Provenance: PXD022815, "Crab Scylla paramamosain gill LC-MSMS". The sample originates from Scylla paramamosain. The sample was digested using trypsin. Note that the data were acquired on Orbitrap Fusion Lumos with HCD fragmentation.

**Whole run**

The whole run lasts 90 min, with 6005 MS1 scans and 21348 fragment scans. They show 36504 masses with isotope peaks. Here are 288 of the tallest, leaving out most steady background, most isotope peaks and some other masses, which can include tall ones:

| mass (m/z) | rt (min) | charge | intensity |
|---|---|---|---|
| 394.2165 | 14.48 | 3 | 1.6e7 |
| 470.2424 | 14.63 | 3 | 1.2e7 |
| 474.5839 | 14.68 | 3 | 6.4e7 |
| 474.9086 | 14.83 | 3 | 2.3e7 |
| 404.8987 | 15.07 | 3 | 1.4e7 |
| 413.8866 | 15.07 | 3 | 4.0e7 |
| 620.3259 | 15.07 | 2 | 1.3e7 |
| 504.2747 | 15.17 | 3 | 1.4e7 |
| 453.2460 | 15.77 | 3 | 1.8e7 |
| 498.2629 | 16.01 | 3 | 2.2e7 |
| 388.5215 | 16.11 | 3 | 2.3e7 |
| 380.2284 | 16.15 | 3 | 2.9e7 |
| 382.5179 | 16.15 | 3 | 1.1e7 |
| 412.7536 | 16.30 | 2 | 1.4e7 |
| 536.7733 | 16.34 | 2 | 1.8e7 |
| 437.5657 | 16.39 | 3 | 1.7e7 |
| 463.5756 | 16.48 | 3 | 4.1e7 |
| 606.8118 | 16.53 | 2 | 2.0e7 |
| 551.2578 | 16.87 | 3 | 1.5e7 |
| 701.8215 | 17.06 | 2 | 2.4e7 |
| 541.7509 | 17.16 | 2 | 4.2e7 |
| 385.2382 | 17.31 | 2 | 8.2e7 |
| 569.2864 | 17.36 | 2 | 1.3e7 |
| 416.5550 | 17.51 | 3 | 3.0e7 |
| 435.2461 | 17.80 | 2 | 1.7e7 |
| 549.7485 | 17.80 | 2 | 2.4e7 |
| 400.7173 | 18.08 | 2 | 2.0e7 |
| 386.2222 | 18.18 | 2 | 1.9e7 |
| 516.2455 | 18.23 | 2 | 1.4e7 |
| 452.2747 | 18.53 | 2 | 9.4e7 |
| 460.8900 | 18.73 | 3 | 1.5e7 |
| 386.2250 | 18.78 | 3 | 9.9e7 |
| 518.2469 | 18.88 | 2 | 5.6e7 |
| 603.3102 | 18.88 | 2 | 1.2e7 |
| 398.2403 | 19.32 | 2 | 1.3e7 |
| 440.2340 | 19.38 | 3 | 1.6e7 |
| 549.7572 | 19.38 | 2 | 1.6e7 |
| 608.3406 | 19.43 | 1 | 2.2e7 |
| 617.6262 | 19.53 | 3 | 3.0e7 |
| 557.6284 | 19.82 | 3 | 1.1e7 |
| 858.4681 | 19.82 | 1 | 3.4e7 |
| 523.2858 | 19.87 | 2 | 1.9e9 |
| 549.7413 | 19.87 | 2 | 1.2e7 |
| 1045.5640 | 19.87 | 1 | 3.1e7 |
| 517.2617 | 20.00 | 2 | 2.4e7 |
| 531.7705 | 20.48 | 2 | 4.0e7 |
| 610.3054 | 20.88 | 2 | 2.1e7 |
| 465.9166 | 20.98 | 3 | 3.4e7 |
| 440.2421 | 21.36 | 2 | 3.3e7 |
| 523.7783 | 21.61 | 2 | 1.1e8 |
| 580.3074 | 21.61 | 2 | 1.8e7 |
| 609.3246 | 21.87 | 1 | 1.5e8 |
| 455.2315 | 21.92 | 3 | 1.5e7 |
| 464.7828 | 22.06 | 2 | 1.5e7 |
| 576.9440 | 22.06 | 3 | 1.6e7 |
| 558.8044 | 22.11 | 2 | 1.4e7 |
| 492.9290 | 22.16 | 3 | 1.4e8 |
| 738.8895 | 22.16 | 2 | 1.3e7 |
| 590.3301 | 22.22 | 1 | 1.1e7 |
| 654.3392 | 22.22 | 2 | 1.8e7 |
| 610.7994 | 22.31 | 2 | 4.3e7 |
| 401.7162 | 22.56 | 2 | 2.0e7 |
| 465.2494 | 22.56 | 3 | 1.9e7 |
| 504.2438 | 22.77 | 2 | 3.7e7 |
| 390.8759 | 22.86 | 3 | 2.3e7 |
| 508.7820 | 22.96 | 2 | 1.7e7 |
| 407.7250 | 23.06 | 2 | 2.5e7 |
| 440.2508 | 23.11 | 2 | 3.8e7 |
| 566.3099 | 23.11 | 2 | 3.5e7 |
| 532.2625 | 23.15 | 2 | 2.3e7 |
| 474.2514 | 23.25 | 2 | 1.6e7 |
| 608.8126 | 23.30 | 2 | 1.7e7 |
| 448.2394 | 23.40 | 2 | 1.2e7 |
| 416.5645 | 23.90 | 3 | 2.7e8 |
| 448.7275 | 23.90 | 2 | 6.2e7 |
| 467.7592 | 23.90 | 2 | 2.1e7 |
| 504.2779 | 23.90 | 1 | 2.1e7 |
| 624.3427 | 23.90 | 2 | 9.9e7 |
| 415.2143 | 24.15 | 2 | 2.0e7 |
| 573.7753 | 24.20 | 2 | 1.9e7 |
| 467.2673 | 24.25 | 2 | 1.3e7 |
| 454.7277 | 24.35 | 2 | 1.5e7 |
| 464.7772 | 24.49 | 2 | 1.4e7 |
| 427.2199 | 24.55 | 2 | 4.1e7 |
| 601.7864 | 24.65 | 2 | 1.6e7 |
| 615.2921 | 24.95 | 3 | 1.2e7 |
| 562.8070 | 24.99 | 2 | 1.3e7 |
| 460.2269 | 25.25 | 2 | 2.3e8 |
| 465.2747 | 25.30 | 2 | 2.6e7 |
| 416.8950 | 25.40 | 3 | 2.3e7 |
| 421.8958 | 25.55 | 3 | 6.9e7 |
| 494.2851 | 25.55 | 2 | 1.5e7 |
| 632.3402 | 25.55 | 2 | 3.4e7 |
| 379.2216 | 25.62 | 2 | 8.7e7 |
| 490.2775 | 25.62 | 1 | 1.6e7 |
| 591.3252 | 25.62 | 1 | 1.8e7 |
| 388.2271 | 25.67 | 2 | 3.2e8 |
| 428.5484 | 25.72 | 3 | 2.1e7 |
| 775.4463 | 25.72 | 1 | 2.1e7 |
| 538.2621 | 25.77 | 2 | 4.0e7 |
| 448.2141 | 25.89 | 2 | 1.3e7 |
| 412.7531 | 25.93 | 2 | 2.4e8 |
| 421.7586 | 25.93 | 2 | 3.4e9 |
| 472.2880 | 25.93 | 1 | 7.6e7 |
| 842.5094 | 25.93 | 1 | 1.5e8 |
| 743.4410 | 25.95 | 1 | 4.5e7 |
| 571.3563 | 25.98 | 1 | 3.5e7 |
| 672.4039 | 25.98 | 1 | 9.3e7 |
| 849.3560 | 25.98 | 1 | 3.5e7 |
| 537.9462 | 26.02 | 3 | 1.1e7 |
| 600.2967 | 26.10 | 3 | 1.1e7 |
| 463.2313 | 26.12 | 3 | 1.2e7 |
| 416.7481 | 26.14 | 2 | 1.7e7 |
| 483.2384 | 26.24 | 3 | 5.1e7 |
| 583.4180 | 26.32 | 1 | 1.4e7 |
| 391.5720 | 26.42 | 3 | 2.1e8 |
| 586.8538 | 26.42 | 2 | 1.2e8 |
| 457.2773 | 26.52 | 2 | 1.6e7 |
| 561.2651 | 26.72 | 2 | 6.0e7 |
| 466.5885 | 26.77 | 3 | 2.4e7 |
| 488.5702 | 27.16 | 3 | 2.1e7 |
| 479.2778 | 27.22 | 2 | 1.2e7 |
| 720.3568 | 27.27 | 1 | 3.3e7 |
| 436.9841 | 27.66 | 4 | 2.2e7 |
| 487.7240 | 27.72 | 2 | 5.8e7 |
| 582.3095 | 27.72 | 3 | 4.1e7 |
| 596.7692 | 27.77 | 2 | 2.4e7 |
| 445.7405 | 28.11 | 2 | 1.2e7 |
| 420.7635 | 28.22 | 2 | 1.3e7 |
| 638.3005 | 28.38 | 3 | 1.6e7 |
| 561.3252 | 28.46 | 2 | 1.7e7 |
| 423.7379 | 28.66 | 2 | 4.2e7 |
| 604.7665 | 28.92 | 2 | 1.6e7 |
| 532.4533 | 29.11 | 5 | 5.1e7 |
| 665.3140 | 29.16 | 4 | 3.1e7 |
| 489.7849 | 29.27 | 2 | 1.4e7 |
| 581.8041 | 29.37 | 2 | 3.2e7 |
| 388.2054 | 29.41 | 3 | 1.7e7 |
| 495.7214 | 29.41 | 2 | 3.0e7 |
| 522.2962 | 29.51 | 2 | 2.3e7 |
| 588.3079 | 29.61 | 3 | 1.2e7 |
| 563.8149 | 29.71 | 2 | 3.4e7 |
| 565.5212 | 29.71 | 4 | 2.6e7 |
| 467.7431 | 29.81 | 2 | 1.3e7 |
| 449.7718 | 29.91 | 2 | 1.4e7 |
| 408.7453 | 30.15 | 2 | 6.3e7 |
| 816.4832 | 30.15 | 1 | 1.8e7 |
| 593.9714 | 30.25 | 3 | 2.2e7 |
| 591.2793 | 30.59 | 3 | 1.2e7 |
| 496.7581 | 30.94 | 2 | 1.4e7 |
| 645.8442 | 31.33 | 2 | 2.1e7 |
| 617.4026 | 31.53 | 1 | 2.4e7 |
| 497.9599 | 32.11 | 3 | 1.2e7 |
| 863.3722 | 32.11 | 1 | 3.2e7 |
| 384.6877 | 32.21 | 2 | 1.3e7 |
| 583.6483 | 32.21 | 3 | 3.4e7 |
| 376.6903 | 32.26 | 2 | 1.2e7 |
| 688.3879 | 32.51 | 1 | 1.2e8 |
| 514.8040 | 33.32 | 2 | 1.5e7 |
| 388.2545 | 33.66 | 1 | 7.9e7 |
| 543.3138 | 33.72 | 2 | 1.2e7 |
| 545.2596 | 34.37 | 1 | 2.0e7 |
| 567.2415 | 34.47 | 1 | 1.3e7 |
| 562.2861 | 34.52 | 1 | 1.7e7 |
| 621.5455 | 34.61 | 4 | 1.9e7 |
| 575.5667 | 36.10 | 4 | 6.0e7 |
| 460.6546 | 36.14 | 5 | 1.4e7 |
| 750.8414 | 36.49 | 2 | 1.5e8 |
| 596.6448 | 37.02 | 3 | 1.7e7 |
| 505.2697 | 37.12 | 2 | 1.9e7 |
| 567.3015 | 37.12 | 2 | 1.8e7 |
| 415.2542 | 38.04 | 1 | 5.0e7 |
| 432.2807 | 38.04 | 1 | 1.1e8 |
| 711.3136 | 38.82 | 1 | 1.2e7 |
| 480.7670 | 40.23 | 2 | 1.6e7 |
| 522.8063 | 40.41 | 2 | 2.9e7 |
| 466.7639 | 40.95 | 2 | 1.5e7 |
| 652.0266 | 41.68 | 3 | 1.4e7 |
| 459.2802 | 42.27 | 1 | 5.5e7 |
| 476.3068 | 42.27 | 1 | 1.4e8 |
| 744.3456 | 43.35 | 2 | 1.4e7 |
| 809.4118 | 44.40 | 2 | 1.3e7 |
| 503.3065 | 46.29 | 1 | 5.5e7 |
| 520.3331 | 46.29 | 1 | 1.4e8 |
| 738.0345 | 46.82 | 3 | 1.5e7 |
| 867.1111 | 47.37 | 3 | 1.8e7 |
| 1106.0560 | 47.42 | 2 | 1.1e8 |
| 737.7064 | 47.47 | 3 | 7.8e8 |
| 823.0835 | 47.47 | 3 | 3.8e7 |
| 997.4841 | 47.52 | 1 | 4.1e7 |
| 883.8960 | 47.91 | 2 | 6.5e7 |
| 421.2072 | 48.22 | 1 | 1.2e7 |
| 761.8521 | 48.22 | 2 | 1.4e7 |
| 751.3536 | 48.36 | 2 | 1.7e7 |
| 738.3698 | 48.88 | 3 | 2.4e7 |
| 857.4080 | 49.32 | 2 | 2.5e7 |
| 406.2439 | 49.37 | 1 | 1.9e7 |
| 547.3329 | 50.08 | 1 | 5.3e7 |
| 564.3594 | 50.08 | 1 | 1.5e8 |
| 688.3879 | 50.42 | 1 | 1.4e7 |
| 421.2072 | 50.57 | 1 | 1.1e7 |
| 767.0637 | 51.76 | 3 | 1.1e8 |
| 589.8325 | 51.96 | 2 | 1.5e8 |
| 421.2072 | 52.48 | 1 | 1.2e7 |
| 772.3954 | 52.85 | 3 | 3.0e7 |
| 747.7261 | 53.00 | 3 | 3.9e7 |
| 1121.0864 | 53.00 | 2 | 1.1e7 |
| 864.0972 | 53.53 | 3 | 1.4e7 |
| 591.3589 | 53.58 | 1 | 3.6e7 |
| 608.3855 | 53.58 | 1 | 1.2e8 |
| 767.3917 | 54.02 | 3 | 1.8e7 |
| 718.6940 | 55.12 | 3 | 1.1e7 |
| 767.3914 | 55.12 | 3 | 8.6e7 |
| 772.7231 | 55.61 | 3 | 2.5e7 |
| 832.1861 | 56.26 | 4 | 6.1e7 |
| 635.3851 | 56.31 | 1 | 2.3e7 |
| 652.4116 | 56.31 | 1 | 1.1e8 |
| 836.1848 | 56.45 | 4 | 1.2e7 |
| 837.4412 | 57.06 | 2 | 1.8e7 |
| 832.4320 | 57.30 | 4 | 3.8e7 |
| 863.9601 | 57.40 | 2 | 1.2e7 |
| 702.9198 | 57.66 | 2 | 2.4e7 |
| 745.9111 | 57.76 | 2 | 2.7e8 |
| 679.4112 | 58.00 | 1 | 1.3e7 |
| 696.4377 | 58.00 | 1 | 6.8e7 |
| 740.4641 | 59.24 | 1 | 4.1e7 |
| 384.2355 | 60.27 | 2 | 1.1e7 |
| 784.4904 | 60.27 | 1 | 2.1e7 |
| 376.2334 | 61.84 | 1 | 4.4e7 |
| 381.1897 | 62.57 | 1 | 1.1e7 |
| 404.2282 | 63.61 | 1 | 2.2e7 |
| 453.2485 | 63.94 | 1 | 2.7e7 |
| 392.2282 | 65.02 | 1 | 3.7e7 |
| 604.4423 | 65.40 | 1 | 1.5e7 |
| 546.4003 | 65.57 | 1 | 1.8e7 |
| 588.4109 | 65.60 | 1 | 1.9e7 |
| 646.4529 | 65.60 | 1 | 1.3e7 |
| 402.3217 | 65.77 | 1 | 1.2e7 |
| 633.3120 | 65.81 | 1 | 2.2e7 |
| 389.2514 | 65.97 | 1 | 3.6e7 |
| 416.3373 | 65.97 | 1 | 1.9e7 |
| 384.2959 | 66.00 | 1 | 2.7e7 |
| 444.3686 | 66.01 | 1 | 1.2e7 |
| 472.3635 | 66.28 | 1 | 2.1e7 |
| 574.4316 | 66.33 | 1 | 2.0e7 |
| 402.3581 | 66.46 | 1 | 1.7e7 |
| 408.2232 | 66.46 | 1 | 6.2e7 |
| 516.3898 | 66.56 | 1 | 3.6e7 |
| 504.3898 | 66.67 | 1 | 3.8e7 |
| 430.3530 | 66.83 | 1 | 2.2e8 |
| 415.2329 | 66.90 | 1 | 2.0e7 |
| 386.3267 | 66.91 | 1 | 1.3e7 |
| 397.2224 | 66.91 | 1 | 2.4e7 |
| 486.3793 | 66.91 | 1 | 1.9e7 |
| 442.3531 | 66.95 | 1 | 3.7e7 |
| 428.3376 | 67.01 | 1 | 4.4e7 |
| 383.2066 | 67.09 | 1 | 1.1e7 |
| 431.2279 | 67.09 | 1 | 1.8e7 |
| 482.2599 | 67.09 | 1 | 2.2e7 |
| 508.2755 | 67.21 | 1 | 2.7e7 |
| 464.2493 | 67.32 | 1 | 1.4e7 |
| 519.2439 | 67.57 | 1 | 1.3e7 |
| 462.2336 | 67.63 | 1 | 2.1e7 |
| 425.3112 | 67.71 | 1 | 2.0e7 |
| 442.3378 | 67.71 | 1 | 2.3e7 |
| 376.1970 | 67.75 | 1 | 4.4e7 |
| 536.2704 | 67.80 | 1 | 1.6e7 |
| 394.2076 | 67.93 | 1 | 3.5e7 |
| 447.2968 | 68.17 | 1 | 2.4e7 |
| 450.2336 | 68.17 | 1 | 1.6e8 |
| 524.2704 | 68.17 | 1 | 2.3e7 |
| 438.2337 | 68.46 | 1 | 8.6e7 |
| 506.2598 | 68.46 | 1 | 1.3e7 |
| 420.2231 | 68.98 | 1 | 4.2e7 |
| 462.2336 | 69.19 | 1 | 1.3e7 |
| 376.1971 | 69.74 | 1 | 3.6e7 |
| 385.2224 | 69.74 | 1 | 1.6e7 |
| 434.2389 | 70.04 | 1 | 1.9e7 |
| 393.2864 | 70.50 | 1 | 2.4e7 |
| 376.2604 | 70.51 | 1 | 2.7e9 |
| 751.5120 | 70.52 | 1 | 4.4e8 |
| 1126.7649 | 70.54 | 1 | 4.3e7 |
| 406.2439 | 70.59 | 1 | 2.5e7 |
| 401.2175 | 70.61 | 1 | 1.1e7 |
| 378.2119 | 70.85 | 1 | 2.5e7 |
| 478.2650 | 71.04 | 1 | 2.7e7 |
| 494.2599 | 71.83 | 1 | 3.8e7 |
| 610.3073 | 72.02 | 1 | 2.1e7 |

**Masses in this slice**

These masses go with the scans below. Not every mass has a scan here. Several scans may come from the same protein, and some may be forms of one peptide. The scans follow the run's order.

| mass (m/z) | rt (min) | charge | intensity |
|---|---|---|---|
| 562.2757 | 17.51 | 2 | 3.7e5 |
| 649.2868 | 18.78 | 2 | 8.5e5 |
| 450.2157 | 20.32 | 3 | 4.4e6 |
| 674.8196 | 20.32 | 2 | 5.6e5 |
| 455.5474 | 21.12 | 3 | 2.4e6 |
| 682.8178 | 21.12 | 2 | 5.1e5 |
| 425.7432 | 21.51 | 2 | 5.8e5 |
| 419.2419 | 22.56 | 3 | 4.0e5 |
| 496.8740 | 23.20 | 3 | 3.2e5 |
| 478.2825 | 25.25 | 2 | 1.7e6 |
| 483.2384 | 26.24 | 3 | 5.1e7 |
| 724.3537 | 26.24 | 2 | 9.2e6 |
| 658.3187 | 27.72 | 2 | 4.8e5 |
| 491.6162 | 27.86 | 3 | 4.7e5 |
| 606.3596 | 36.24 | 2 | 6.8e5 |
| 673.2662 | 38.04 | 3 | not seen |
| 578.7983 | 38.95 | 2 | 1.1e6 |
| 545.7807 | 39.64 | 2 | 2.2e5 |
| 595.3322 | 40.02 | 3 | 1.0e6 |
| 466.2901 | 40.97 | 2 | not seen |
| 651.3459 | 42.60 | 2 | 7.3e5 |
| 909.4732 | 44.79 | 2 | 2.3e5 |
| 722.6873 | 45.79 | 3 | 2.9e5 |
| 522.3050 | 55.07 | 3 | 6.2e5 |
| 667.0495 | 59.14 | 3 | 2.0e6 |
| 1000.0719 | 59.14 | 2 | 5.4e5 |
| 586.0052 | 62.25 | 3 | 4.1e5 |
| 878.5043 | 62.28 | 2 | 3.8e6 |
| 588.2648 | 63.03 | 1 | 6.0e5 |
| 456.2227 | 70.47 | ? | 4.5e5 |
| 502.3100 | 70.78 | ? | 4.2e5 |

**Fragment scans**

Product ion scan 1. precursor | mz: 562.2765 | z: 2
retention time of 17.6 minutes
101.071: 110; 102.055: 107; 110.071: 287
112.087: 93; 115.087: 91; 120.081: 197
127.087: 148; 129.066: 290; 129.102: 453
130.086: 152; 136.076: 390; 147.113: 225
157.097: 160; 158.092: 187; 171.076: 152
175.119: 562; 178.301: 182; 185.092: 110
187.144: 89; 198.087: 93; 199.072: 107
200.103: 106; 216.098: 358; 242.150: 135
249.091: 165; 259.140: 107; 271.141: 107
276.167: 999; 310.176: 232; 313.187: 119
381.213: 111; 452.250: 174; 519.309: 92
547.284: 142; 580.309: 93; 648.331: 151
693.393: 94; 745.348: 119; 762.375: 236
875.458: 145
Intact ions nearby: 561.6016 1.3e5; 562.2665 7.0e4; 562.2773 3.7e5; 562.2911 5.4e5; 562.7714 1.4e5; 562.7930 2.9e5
Matched peaks:
ion	m/z
immonium R-NH3	112.09
y1-NH3	158.09
y1	175.12
b2-CH4SO	185.09
b2	249.09
y2-NH3	259.14
y2	276.17
y5	547.28
y6	648.33
y7-NH3	745.35
y7	762.38
y8	875.46
Matches:
1. M(ox)TLNTGVDTR: 0.99

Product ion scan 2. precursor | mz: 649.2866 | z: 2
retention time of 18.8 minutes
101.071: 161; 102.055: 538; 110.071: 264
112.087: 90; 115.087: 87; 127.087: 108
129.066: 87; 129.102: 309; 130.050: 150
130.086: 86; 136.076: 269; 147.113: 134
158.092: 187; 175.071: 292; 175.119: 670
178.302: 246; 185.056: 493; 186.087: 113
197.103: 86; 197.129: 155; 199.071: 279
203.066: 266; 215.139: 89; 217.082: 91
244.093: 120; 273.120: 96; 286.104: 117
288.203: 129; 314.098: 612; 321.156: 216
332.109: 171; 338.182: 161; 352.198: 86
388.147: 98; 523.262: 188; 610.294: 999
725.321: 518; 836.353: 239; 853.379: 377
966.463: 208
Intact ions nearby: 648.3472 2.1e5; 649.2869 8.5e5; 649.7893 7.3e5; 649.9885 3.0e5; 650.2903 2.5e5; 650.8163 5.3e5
Matched peaks:
ion	m/z
immonium Q	101.07
immonium E	102.06
immonium R-NH3	112.09
immonium Y	136.08
y1-NH3	158.09
a2	175.07
y1	175.12
b2-H2O	185.06
internal GQ	186.09
internal SE-H2O	199.07
b2	203.07
internal SE	217.08
internal QD	244.09
internal SGQ	273.12
b3-H2O	314.10
y2-NH3	321.16
b3	332.11
y2	338.18
internal QDSG	388.15
y4	523.26
y5	610.29
y6	725.32
y7-NH3	836.35
y7	853.38
y8	966.46
Matches:
1. DSELQDSGQYR: 0.99

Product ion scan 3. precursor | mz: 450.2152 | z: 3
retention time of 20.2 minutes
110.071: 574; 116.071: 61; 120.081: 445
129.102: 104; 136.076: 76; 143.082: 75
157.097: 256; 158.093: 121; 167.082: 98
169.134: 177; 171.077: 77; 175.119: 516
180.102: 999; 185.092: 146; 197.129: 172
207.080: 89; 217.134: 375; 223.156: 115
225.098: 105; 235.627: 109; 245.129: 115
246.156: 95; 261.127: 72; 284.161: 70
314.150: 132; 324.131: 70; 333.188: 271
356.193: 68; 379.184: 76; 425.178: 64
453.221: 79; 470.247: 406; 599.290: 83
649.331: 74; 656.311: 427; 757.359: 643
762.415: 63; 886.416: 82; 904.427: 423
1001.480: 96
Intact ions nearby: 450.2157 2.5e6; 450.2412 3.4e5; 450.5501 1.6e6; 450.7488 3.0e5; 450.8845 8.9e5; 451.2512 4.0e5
Matched peaks:
ion	m/z
immonium H	110.07
immonium F	120.08
internal SP-CO	157.10
y1-NH3	158.09
internal SP-H2O	167.08
y1	175.12
internal SP	185.09
b2-CH4SO	197.13
internal PF-CO	217.13
internal HS	225.10
y4++	235.63
internal PF	245.13
y2	246.16
b2	261.13
b3-CH4SO	284.16
internal GEH	324.13
y3	333.19
y7++	379.18
internal TGEH	425.18
y4-NH3	453.22
y4	470.25
y5	599.29
y6	656.31
y7	757.36
y8-H2O	886.42
y8	904.43
y9	1001.48
Matches:
1. LM(ox)SPFTGEHSAR: 0.99

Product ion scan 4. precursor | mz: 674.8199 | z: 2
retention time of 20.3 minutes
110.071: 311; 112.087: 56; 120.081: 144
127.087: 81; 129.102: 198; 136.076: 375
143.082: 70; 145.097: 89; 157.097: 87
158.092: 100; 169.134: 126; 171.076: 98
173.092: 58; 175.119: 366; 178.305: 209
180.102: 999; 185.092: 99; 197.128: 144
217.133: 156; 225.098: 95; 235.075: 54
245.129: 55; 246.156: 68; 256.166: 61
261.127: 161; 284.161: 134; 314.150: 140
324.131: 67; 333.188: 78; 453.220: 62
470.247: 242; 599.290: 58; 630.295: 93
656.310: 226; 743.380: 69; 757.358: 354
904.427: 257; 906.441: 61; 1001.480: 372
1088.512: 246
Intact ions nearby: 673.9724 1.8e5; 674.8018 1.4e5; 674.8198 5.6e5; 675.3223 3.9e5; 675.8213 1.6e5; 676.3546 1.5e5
The same neutral mass as scan 3, at another charge and at about the same time. Shared peaks include scan 3's y2, y3, y4, y5, y6, y7, y8 and y9.
Matched peaks:
ion	m/z
immonium H	110.07
immonium R-NH3	112.09
immonium F	120.08
internal SP-CO	157.10
y1-NH3	158.09
y1	175.12
internal SP	185.09
b2-CH4SO	197.13
internal PF-CO	217.13
internal HS	225.10
internal M(ox)S	235.08
internal PF	245.13
y2	246.16
b2	261.13
b3-CH4SO	284.16
internal GEH	324.13
y3	333.19
y4-NH3	453.22
y4	470.25
y5	599.29
y6	656.31
y7	757.36
y8	904.43
y9	1001.48
y10	1088.51
Matches:
1. LM(ox)SPFTGEHSAR: 0.99

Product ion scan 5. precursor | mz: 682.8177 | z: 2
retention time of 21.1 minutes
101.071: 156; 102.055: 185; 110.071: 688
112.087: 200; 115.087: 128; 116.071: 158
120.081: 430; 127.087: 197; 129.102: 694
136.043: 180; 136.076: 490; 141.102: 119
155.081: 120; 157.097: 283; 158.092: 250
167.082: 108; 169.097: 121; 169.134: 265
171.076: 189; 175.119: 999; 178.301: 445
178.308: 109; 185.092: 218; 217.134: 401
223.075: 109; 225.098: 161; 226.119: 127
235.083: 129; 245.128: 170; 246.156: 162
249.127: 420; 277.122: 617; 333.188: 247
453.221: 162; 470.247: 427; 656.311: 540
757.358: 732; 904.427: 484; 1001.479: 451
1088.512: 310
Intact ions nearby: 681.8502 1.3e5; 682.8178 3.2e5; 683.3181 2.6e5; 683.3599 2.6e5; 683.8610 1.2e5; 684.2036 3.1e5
Against scan 4, this peptide measures about 16.00 Da heavier. Shared peaks include that scan's y2, y3, y4, y6, y7, y8, y9 and y10. Moved by the same mass: scan 4's b2 to 277.12.
Matched peaks:
ion	m/z
immonium E	102.06
immonium H	110.07
immonium R-NH3	112.09
immonium F	120.08
internal SP-CO	157.10
y1-NH3	158.09
internal SP-H2O	167.08
y1	175.12
internal SP	185.09
internal PF-CO	217.13
internal HS	225.10
internal PF	245.13
y2	246.16
a2	249.13
b2	277.12
y3	333.19
y4-NH3	453.22
y4	470.25
y6	656.31
y7	757.36
y8	904.43
y9	1001.48
y10	1088.51
Matches:
1. LM(diox)SPFTGEHSAR: 0.90

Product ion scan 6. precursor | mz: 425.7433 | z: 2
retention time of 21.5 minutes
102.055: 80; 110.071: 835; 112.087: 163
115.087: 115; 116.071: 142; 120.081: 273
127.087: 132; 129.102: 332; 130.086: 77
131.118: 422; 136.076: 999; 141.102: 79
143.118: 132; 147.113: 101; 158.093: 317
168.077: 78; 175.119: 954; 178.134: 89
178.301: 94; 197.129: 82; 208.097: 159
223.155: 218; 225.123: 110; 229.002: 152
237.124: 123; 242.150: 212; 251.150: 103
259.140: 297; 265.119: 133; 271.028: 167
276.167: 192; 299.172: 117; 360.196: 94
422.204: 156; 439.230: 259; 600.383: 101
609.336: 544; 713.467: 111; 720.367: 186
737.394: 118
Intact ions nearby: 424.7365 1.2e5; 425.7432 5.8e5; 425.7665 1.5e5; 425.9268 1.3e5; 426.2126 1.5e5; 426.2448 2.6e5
Matched peaks:
ion	m/z
immonium R-NH3	112.09
immonium Y	136.08
y1-NH3	158.09
y1	175.12
b2-NH3	225.12
internal YT-CO	237.12
b2	242.15
y2-NH3	259.14
internal YT	265.12
y2	276.17
b3	299.17
y6-H2O++	360.20
y3-NH3	422.20
y3	439.23
y5	609.34
y6-NH3	720.37
y6	737.39
Matches:
1. LQGLYTR: 0.99

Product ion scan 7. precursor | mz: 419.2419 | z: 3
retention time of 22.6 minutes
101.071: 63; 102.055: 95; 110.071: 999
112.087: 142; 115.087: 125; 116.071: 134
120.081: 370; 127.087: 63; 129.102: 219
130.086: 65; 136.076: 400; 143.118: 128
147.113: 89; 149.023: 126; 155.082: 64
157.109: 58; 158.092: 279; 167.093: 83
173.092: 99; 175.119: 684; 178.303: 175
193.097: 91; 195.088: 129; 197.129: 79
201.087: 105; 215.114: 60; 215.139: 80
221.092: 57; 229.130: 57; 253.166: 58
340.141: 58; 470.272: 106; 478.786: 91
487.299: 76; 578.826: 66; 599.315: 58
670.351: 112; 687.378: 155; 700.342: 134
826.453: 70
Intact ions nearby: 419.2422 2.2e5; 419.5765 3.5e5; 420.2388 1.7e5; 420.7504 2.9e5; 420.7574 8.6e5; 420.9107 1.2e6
Matched peaks:
ion	m/z
immonium Q	101.07
immonium E	102.06
immonium R-NH3	112.09
a2	143.12
y1-H2O	157.11
y1-NH3	158.09
y1	175.12
y2-NH3	229.13
y4-NH3	470.27
y8++	478.79
y4	487.30
y10++	578.83
y5-NH3	599.32
y6-NH3	670.35
y6	687.38
y7-NH3	826.45
Matches:
1. VAELRAELQAR: 0.99

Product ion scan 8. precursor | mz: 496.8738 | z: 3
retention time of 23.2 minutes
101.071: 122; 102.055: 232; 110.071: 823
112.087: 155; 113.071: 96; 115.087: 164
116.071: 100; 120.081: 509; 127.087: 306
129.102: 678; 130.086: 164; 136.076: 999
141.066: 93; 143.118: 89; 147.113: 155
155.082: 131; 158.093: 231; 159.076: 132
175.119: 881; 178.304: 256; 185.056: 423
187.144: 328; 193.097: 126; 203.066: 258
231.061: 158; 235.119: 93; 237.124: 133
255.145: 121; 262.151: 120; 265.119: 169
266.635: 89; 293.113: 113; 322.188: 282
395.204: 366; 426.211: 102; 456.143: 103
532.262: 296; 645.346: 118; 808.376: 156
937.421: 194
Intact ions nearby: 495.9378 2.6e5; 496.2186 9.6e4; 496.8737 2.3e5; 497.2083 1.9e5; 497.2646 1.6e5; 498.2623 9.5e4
Matched peaks:
ion	m/z
immonium E	102.06
immonium H	110.07
immonium R-NH3	112.09
immonium Y	136.08
internal GT-H2O	141.07
y1-NH3	158.09
internal GT	159.08
y1	175.12
a2	203.07
b2	231.06
internal TY-CO	237.12
internal TY	265.12
y4++	266.64
internal YE	293.11
y3	395.20
internal YEM(diox)	456.14
y4	532.26
y5	645.35
y6	808.38
y7	937.42
Matches:
1. DDGTYEM(diox)IHGYR: 0.90

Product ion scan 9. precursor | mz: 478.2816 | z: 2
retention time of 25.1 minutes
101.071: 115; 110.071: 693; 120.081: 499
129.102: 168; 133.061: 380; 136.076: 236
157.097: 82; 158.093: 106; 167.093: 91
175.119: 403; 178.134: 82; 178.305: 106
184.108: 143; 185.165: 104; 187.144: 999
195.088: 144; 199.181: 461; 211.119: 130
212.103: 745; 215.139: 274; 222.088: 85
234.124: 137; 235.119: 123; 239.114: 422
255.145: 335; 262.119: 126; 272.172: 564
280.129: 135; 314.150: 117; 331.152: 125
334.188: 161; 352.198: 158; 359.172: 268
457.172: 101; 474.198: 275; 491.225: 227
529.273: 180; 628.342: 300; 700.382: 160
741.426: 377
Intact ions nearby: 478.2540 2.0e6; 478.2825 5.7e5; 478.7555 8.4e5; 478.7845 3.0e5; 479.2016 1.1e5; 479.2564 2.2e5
Matched peaks:
ion	m/z
immonium Q	101.07
y1-NH3	158.09
y1	175.12
a2	187.14
b2	215.14
y2-NH3	255.15
y2	272.17
y4	529.27
y5	628.34
y6	741.43
Matches:
1. TLIVQEPR: 0.99

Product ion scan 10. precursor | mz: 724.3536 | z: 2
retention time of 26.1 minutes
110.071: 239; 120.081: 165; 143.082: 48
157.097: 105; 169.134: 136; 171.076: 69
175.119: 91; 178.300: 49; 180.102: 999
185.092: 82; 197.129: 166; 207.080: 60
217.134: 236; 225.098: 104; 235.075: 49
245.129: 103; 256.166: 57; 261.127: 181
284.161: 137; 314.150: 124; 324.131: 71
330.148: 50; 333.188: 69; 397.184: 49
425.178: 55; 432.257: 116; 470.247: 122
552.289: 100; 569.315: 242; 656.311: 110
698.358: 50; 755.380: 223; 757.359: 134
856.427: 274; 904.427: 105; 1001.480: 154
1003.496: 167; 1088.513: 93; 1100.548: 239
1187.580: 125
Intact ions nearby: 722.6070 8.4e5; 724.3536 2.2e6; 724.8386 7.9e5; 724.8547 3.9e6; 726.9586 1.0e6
Relative to scan 4, this peptide measures about 99.07 Da heavier. Recurring here: scan 4's b2. Shifted by that mass: that scan's y3 to 432.26 (y4 here), y4 to 569.32 (y5 here), y5 to 698.36 (y6 here), y6 to 755.38 (y7 here), y7 to 856.43 (y8 here).
Matched peaks:
ion	m/z
immonium H	110.07
immonium F	120.08
b2-CH4SO	197.13
b2	261.13
b3-CH4SO	284.16
internal GEH	324.13
b3-H2O	330.15
internal TGEH	425.18
y4	432.26
y5-NH3	552.29
y5	569.32
y6	698.36
y7	755.38
y8	856.43
y9	1003.50
y10	1100.55
y11	1187.58
Matches:
1. LM(ox)SPFTGEHSARV: 0.99

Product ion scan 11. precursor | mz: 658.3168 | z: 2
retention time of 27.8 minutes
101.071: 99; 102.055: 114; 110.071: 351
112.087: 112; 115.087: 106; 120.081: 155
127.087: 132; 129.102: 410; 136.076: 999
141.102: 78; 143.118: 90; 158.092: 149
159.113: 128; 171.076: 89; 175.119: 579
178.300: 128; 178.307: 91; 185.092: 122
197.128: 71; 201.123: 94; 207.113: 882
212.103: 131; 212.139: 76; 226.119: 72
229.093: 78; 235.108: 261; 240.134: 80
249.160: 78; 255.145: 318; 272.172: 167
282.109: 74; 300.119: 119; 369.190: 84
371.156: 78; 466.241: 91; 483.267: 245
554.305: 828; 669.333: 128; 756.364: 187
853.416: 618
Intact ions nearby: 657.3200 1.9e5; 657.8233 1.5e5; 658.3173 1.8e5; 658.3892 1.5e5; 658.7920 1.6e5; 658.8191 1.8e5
Matched peaks:
ion	m/z
immonium R-NH3	112.09
immonium Y	136.08
y1-NH3	158.09
y1	175.12
internal PS	185.09
a2	207.11
internal PN	212.10
b2	235.11
y2-NH3	255.15
y2	272.17
internal DPS-H2O	282.11
internal DPS	300.12
y3-NH3	369.19
internal PSDA	371.16
y4-NH3	466.24
y4	483.27
y5	554.31
y6	669.33
y7	756.36
y8	853.42
Matches:
1. AYLDPSDAPNPR: 0.99

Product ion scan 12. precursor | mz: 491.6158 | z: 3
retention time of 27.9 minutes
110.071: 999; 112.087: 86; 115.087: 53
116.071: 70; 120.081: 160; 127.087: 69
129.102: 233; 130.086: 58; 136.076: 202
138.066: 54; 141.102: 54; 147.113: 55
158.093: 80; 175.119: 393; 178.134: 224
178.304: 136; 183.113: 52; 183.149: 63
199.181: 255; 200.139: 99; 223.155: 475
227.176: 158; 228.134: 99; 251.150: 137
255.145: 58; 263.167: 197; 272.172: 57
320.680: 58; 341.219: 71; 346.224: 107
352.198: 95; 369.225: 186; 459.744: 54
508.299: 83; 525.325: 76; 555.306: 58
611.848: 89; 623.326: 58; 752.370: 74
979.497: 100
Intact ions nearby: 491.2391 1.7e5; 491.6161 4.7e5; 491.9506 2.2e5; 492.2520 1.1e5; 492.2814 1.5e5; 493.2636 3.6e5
Matched peaks:
ion	m/z
immonium H	110.07
immonium R-NH3	112.09
y1-NH3	158.09
y1	175.12
internal IL-CO	199.18
internal IN-CO	200.14
a2	223.16
internal IL	227.18
internal IN	228.13
b2	251.15
y2-NH3	255.15
y4++	263.17
y2	272.17
y5++	320.68
internal LIN	341.22
b3-H2O	346.22
y3-NH3	352.20
y3	369.23
y4-NH3	508.30
y4	525.33
y9++	555.31
y10++	611.85
y5-NH3	623.33
y6-NH3	752.37
y8-NH3	979.50
Matches:
1. HILINIEDRPPR: 0.99

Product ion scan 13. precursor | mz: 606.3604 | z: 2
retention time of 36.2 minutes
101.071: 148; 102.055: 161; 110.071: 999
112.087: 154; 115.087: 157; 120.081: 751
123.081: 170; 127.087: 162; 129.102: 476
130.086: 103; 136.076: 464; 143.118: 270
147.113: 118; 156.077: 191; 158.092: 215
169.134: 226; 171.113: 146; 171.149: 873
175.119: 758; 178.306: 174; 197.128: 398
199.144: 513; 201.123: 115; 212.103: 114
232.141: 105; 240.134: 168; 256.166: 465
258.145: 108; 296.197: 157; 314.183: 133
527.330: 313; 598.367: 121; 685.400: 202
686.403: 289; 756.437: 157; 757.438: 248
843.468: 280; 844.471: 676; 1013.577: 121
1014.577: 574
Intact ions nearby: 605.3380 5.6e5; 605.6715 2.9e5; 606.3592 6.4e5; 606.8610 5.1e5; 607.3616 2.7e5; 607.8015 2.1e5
Matched peaks:
ion	m/z
immonium R-NH3	112.09
y1-NH3	158.09
a2	171.15
y1	175.12
b2	199.14
y2	232.14
internal GLS-H2O	240.13
b3	256.17
internal GLS	258.15
internal PVV	296.20
y3-NH3	314.18
y5	527.33
y6	598.37
y8	756.44
y9	843.47
y11	1013.58
Matches:
1. VVGLSASAPVVGR: 0.99

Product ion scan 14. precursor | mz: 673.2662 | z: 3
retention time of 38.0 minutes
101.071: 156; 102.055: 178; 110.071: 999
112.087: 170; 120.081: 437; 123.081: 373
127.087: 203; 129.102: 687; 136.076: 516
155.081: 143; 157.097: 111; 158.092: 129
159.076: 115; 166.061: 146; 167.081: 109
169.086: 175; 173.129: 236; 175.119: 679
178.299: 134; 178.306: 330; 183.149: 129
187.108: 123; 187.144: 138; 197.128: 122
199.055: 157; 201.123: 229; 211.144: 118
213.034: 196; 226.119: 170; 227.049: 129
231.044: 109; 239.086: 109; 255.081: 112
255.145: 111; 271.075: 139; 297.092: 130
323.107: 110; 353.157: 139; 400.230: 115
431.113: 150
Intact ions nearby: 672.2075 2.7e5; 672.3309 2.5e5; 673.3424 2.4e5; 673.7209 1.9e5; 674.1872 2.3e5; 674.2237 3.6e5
Matched peaks: none
Matches: unassigned

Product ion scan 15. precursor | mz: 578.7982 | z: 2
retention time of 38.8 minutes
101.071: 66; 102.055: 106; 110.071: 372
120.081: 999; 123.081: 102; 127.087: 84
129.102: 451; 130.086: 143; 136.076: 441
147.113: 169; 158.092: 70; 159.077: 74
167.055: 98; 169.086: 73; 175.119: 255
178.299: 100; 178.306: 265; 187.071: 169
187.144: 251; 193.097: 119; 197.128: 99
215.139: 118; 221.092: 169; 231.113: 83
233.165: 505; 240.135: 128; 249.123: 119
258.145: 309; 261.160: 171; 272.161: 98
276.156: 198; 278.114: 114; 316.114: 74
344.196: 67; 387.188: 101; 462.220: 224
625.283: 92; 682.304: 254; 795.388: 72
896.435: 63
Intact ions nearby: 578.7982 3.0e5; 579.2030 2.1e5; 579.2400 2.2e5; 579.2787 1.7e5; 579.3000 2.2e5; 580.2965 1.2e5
Matched peaks:
ion	m/z
immonium E	102.06
immonium F	120.08
y1-H2O	129.10
y1-NH3	130.09
immonium Y	136.08
y1	147.11
internal GE-CO	159.08
internal GE	187.07
internal TL-CO	187.14
internal GY-CO	193.10
internal TL-H2O	197.13
internal TL	215.14
internal GY	221.09
internal FT-H2O	231.11
a2	233.17
internal FT	249.12
y2-H2O	258.15
b2	261.16
internal TLG	272.16
y2	276.16
internal GYG	278.11
internal GEE	316.11
b3-H2O	344.20
y3-H2O	387.19
y4	462.22
y5	625.28
y6	682.30
y7	795.39
y8	896.44
Matches:
1. IFTLGYGEEK: 0.99

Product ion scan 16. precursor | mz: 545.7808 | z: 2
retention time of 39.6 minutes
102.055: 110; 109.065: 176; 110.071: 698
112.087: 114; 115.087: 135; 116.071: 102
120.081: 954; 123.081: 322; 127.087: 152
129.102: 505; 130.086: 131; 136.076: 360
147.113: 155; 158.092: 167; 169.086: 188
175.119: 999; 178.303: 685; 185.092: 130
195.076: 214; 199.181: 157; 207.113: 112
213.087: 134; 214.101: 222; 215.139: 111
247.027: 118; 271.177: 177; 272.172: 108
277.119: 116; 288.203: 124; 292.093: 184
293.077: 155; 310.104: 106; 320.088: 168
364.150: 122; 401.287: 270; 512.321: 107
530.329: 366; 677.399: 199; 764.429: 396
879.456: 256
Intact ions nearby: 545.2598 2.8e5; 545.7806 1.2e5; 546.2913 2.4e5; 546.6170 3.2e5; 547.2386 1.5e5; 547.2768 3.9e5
Matched peaks:
ion	m/z
immonium E	102.06
immonium R-NH3	112.09
immonium F	120.08
y1-NH3	158.09
y1	175.12
internal PD-CO	185.09
b2-NH3	195.08
internal PD	213.09
y2-NH3	271.18
internal FE	277.12
y2	288.20
b3-NH3	310.10
internal SFE	364.15
y3	401.29
y4-H2O	512.32
y4	530.33
y5	677.40
y6	764.43
y7	879.46
Matches:
1. NPDSFELIR: 0.99

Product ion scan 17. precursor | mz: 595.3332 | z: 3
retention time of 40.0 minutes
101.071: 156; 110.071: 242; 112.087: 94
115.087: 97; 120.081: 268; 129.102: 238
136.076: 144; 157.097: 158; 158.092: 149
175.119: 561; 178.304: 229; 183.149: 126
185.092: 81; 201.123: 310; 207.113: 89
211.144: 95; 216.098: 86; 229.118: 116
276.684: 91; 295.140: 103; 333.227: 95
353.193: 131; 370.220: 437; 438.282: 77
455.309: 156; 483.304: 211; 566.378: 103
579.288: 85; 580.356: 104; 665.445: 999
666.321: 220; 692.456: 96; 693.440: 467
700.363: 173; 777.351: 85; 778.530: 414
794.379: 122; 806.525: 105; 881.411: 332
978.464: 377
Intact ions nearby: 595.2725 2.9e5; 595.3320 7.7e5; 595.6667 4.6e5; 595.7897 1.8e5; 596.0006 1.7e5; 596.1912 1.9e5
Matched peaks:
ion	m/z
immonium Q	101.07
immonium R-NH3	112.09
immonium F	120.08
a2	129.10
b2	157.10
y1-NH3	158.09
y1	175.12
internal IP-CO	183.15
internal PS	185.09
internal IP	211.14
internal SQ	216.10
b4-NH3	353.19
b4	370.22
a5	455.31
b5	483.30
y4	579.29
b6	580.36
a7	665.45
y5	666.32
b7	693.44
y6-NH3	777.35
a8	778.53
y6	794.38
b8	806.53
y7	881.41
y8	978.46
Matches:
1. VGGRIPIIPSQSFQER: 0.99

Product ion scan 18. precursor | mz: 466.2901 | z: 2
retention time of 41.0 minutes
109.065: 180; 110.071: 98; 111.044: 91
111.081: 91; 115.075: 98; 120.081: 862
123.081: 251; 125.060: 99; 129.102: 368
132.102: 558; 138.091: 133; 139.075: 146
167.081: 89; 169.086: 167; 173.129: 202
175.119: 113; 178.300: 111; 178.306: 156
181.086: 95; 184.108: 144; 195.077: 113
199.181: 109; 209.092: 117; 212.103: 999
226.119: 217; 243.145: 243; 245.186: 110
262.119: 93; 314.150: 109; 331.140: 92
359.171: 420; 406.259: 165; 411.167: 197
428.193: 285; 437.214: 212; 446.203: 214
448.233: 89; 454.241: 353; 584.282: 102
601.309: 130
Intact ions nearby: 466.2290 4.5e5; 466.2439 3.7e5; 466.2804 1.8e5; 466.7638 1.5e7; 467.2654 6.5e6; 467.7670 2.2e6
Matched peaks: none
Matches: unassigned

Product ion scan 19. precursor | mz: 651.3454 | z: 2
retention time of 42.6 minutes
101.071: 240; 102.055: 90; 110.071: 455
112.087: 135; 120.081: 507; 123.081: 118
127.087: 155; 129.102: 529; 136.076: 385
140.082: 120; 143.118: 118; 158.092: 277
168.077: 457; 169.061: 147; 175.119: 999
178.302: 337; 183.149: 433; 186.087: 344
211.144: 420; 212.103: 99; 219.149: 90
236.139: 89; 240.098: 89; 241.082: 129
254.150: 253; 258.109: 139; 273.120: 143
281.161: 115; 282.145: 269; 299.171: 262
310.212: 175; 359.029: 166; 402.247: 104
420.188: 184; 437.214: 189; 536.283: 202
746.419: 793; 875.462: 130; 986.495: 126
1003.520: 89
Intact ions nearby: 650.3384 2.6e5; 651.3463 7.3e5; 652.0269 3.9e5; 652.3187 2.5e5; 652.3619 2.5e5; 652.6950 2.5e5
Matched peaks:
ion	m/z
a1	101.07
immonium E	102.06
immonium R-NH3	112.09
immonium F	120.08
a2	158.09
b2-H2O	168.08
b2-NH3	169.06
y1	175.12
internal PI-CO	183.15
b2	186.09
internal PI	211.14
internal QE-H2O	240.10
internal QE	258.11
y2-NH3	273.12
b3-H2O	281.16
b3-NH3	282.15
b3	299.17
internal PIV	310.21
y3-NH3	420.19
y3	437.21
y4	536.28
y6	746.42
y7	875.46
y8-NH3	986.50
y8	1003.52
Matches:
1. QGIQEPIVFDR: 0.99

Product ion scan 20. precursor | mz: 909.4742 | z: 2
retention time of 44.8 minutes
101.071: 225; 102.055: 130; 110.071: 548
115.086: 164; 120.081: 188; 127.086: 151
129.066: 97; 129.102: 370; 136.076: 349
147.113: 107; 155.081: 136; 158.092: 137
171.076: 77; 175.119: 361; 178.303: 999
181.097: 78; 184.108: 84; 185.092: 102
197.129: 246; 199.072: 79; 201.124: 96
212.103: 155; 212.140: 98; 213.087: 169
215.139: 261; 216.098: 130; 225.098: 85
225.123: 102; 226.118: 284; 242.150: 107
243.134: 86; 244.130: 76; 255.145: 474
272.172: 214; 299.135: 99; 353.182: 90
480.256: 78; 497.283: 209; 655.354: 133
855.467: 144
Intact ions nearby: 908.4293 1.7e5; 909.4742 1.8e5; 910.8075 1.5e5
Matched peaks:
ion	m/z
immonium Q	101.07
a1	102.06
immonium Y	136.08
y1-NH3	158.09
y1	175.12
a2	215.14
b2-H2O	225.12
b2	243.13
y2-NH3	255.15
y2	272.17
b3-H2O	353.18
y4-NH3	480.26
y4	497.28
y6	655.35
y8	855.47
Matches:
1. EIQTNTYLSLGTPQPR: 0.90

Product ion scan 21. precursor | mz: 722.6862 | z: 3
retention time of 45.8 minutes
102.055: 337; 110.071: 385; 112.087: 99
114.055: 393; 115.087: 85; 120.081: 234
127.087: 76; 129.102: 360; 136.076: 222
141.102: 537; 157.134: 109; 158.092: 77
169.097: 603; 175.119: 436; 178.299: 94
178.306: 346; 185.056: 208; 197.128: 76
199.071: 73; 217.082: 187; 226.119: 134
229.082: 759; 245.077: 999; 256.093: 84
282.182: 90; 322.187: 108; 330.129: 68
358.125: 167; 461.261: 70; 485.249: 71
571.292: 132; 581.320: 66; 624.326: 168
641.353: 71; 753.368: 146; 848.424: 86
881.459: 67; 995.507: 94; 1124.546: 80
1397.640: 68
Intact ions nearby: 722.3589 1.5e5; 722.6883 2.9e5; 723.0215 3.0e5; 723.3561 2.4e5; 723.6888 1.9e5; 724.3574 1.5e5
Matched peaks:
ion	m/z
immonium E	102.06
immonium R-NH3	112.09
b1	114.06
immonium F	120.08
immonium Y	136.08
internal PA-CO	141.10
y1-NH3	158.09
internal PA	169.10
y1	175.12
internal TD-H2O	199.07
internal TD	217.08
b2	229.08
internal DE	245.08
internal IPA	282.18
y2	322.19
a3	330.13
b3	358.13
y3-NH3	461.26
y8++	571.29
y4-NH3	624.33
y4	641.35
y5-NH3	753.37
y14++	848.42
y6-NH3	881.46
y7-NH3	995.51
y8-NH3	1124.55
y11-NH3	1397.64
Matches:
1. (ac)-ADEIPALGTDENKEYRFR: 0.90

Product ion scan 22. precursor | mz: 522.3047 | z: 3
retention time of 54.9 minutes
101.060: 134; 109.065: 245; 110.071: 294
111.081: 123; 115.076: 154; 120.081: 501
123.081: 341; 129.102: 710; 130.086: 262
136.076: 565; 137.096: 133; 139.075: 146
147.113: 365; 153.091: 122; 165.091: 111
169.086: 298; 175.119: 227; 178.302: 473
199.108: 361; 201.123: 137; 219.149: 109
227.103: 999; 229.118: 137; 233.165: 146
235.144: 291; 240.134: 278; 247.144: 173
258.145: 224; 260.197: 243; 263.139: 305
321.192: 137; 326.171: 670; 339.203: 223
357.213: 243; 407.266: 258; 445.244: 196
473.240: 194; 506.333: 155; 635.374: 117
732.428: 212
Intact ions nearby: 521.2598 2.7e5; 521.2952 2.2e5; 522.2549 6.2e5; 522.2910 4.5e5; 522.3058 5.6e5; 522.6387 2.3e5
Matched peaks:
ion	m/z
immonium F	120.08
y1-H2O	129.10
y1-NH3	130.09
y1	147.11
y2	260.20
y12++	732.43
Matches:
1. TTLLTFILSEWLK: 0.90

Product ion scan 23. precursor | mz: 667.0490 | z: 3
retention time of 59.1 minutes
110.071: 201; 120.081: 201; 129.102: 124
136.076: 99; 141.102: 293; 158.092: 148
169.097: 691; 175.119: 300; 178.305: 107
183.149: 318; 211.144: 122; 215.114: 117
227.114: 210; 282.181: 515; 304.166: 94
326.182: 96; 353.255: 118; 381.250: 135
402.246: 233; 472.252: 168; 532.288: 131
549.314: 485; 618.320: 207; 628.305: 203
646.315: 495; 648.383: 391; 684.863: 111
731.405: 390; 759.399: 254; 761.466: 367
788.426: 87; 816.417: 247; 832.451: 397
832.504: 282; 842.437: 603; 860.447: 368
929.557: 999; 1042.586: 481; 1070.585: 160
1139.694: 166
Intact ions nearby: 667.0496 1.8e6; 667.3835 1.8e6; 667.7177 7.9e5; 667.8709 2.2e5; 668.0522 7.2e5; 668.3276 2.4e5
Matched peaks:
ion	m/z
immonium F	120.08
internal PA-CO	141.10
y1-NH3	158.09
internal PA	169.10
y1	175.12
internal PL-CO	183.15
internal PL	211.14
y2-NH3	215.11
b2-NH3	227.11
internal LPA	282.18
internal VFG	304.17
b3-NH3	326.18
internal PALV	381.25
y4	402.25
b4	472.25
y5-NH3	532.29
y5	549.31
a6	618.32
b6-H2O	628.31
b6	646.32
y6	648.38
a7	731.41
b7	759.40
y7	761.47
a8	832.45
y8	832.50
b8-H2O	842.44
b8	860.45
y9	929.56
a10	1042.59
b10	1070.59
y11	1139.69
Matches:
1. SRVESSLTPLPALVFGLGR: 0.99

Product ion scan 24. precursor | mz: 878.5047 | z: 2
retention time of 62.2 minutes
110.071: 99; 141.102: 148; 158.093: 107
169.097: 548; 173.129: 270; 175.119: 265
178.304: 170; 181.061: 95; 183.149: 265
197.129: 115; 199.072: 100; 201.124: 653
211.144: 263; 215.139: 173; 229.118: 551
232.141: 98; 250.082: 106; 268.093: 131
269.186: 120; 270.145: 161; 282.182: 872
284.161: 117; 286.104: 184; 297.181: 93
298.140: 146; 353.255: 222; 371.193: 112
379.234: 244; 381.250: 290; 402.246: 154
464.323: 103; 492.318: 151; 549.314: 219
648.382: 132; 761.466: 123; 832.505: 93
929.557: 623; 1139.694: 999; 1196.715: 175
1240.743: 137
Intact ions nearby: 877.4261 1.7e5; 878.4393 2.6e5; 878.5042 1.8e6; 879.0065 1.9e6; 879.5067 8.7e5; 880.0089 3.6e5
Against scan 23, the neutral mass is about 243.13 Da lighter. The peaks in common include scan 23's y1, y4, y5, y6, y7, y8, y9 and y11. Shifted by that mass: scan 23's b4 to 229.12 (b2 here).
Matched peaks:
ion	m/z
internal PA-CO	141.10
y1-NH3	158.09
internal PA	169.10
y1	175.12
internal PL-CO	183.15
internal LT-H2O	197.13
a2	201.12
internal PL	211.14
internal LT	215.14
b2	229.12
y2	232.14
internal LPA	282.18
b3-H2O	298.14
internal PLPA	379.23
internal PALV	381.25
y4	402.25
internal PLPAL	492.32
y5	549.31
y6	648.38
y7	761.47
y8	832.51
y9	929.56
y11	1139.69
y12	1240.74
Matches:
1. VESSLTPLPALVFGLGR: 0.99

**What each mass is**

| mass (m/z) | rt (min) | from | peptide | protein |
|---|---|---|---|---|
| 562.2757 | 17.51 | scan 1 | M(ox)TLNTGVDTR | Ig-like domain-containing protein (A0AAW0UZC0) |
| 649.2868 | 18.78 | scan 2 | DSELQDSGQYR | Ig-like domain-containing protein (A0AAW0UZC0) |
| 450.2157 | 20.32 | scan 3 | LM(ox)SPFTGEHSAR | Discoidal lipoprotein and beta-glucan binding protein (A0A7T1ND56) |
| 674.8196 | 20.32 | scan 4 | LM(ox)SPFTGEHSAR | Discoidal lipoprotein and beta-glucan binding protein (A0A7T1ND56) |
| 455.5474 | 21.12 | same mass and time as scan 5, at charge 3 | LM(diox)SPFTGEHSAR | Discoidal lipoprotein and beta-glucan binding protein (A0A7T1ND56) |
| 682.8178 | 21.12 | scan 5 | LM(diox)SPFTGEHSAR | Discoidal lipoprotein and beta-glucan binding protein (A0A7T1ND56) |
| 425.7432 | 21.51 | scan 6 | LQGLYTR | Argininosuccinate lyase (A0AAW0T088) |
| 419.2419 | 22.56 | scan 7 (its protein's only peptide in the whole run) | VAELRAELQAR | SAP domain-containing protein (A0AAW0SL01) (rests on one peptide) |
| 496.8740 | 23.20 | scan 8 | DDGTYEM(diox)IHGYR | GDH |
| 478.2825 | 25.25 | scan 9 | TLIVQEPR | Ig-like domain-containing protein (A0AAW0UZC0) |
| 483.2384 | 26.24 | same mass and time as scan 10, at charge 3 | LM(ox)SPFTGEHSARV | Discoidal lipoprotein and beta-glucan binding protein (A0A7T1ND56) |
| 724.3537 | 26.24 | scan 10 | LM(ox)SPFTGEHSARV | Discoidal lipoprotein and beta-glucan binding protein (A0A7T1ND56) |
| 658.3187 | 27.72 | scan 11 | AYLDPSDAPNPR | phospholipase D (A0AAW0TD05) |
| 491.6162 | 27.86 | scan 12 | HILINIEDRPPR | Ig-like domain-containing protein (A0AAW0UZC0) |
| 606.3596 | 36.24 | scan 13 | VVGLSASAPVVGR | Ig-like domain-containing protein (A0AAW0UZC0) |
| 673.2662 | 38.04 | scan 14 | unassigned | - |
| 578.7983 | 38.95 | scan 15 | IFTLGYGEEK | Discoidal lipoprotein and beta-glucan binding protein (A0A7T1ND56) |
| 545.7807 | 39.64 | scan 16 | NPDSFELIR | Argininosuccinate lyase (A0AAW0T088) |
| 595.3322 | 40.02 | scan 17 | VGGRIPIIPSQSFQER | GDH |
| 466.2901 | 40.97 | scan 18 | unassigned | - |
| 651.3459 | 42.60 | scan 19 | QGIQEPIVFDR | Ig-like domain-containing protein (A0AAW0UZC0) |
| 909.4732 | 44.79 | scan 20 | EIQTNTYLSLGTPQPR | Ig-like domain-containing protein (A0AAW0UZC0) |
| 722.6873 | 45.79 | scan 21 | (ac)-ADEIPALGTDENKEYRFR | Farnesoic acid O-methyl transferase domain-containing protein (A0AAW0U204) |
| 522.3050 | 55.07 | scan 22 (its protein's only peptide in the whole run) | TTLLTFILSEWLK | NACHT domain-containing protein (A0AAW0THF9) (rests on one peptide) |
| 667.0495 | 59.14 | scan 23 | SRVESSLTPLPALVFGLGR | Discoidal lipoprotein and beta-glucan binding protein (A0A7T1ND56) |
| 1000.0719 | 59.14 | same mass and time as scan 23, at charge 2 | SRVESSLTPLPALVFGLGR | Discoidal lipoprotein and beta-glucan binding protein (A0A7T1ND56) |
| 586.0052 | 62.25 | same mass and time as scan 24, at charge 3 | VESSLTPLPALVFGLGR | Discoidal lipoprotein and beta-glucan binding protein (A0A7T1ND56) |
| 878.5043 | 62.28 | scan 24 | VESSLTPLPALVFGLGR | Discoidal lipoprotein and beta-glucan binding protein (A0A7T1ND56) |
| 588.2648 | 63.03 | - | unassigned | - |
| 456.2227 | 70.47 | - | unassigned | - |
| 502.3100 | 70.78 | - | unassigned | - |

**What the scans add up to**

- Scans 1, 2, 9, 12, 13, 19 and 20: 7 peptides of Ig-like domain-containing protein (O3P69_007661, A0AAW0UZC0). These scans cover residues 142-149, 401-412, 668-678, 700-712, 948-958, 986-1001 and 1315-1324 of its 1457 residues.
- Scans 3, 4, 5, 10, 15, 23 and 24: 5 peptides of Discoidal lipoprotein and beta-glucan binding protein (A0A7T1ND56). These scans cover residues 3979-3997, 4003-4012 and 4085-4097 of its 4831 residues.
- Scans 6 and 16: 2 peptides of Argininosuccinate lyase (O3P69_008110, A0AAW0T088). These scans cover residues 193-199 and 295-303 of its 478 residues.
- Scans 8 and 17: 2 peptides of glutamate dehydrogenase [NAD(P)(+)] (GDH, A0A0B5CZE6). These scans cover residues 119-130 and 476-491 of its 553 residues.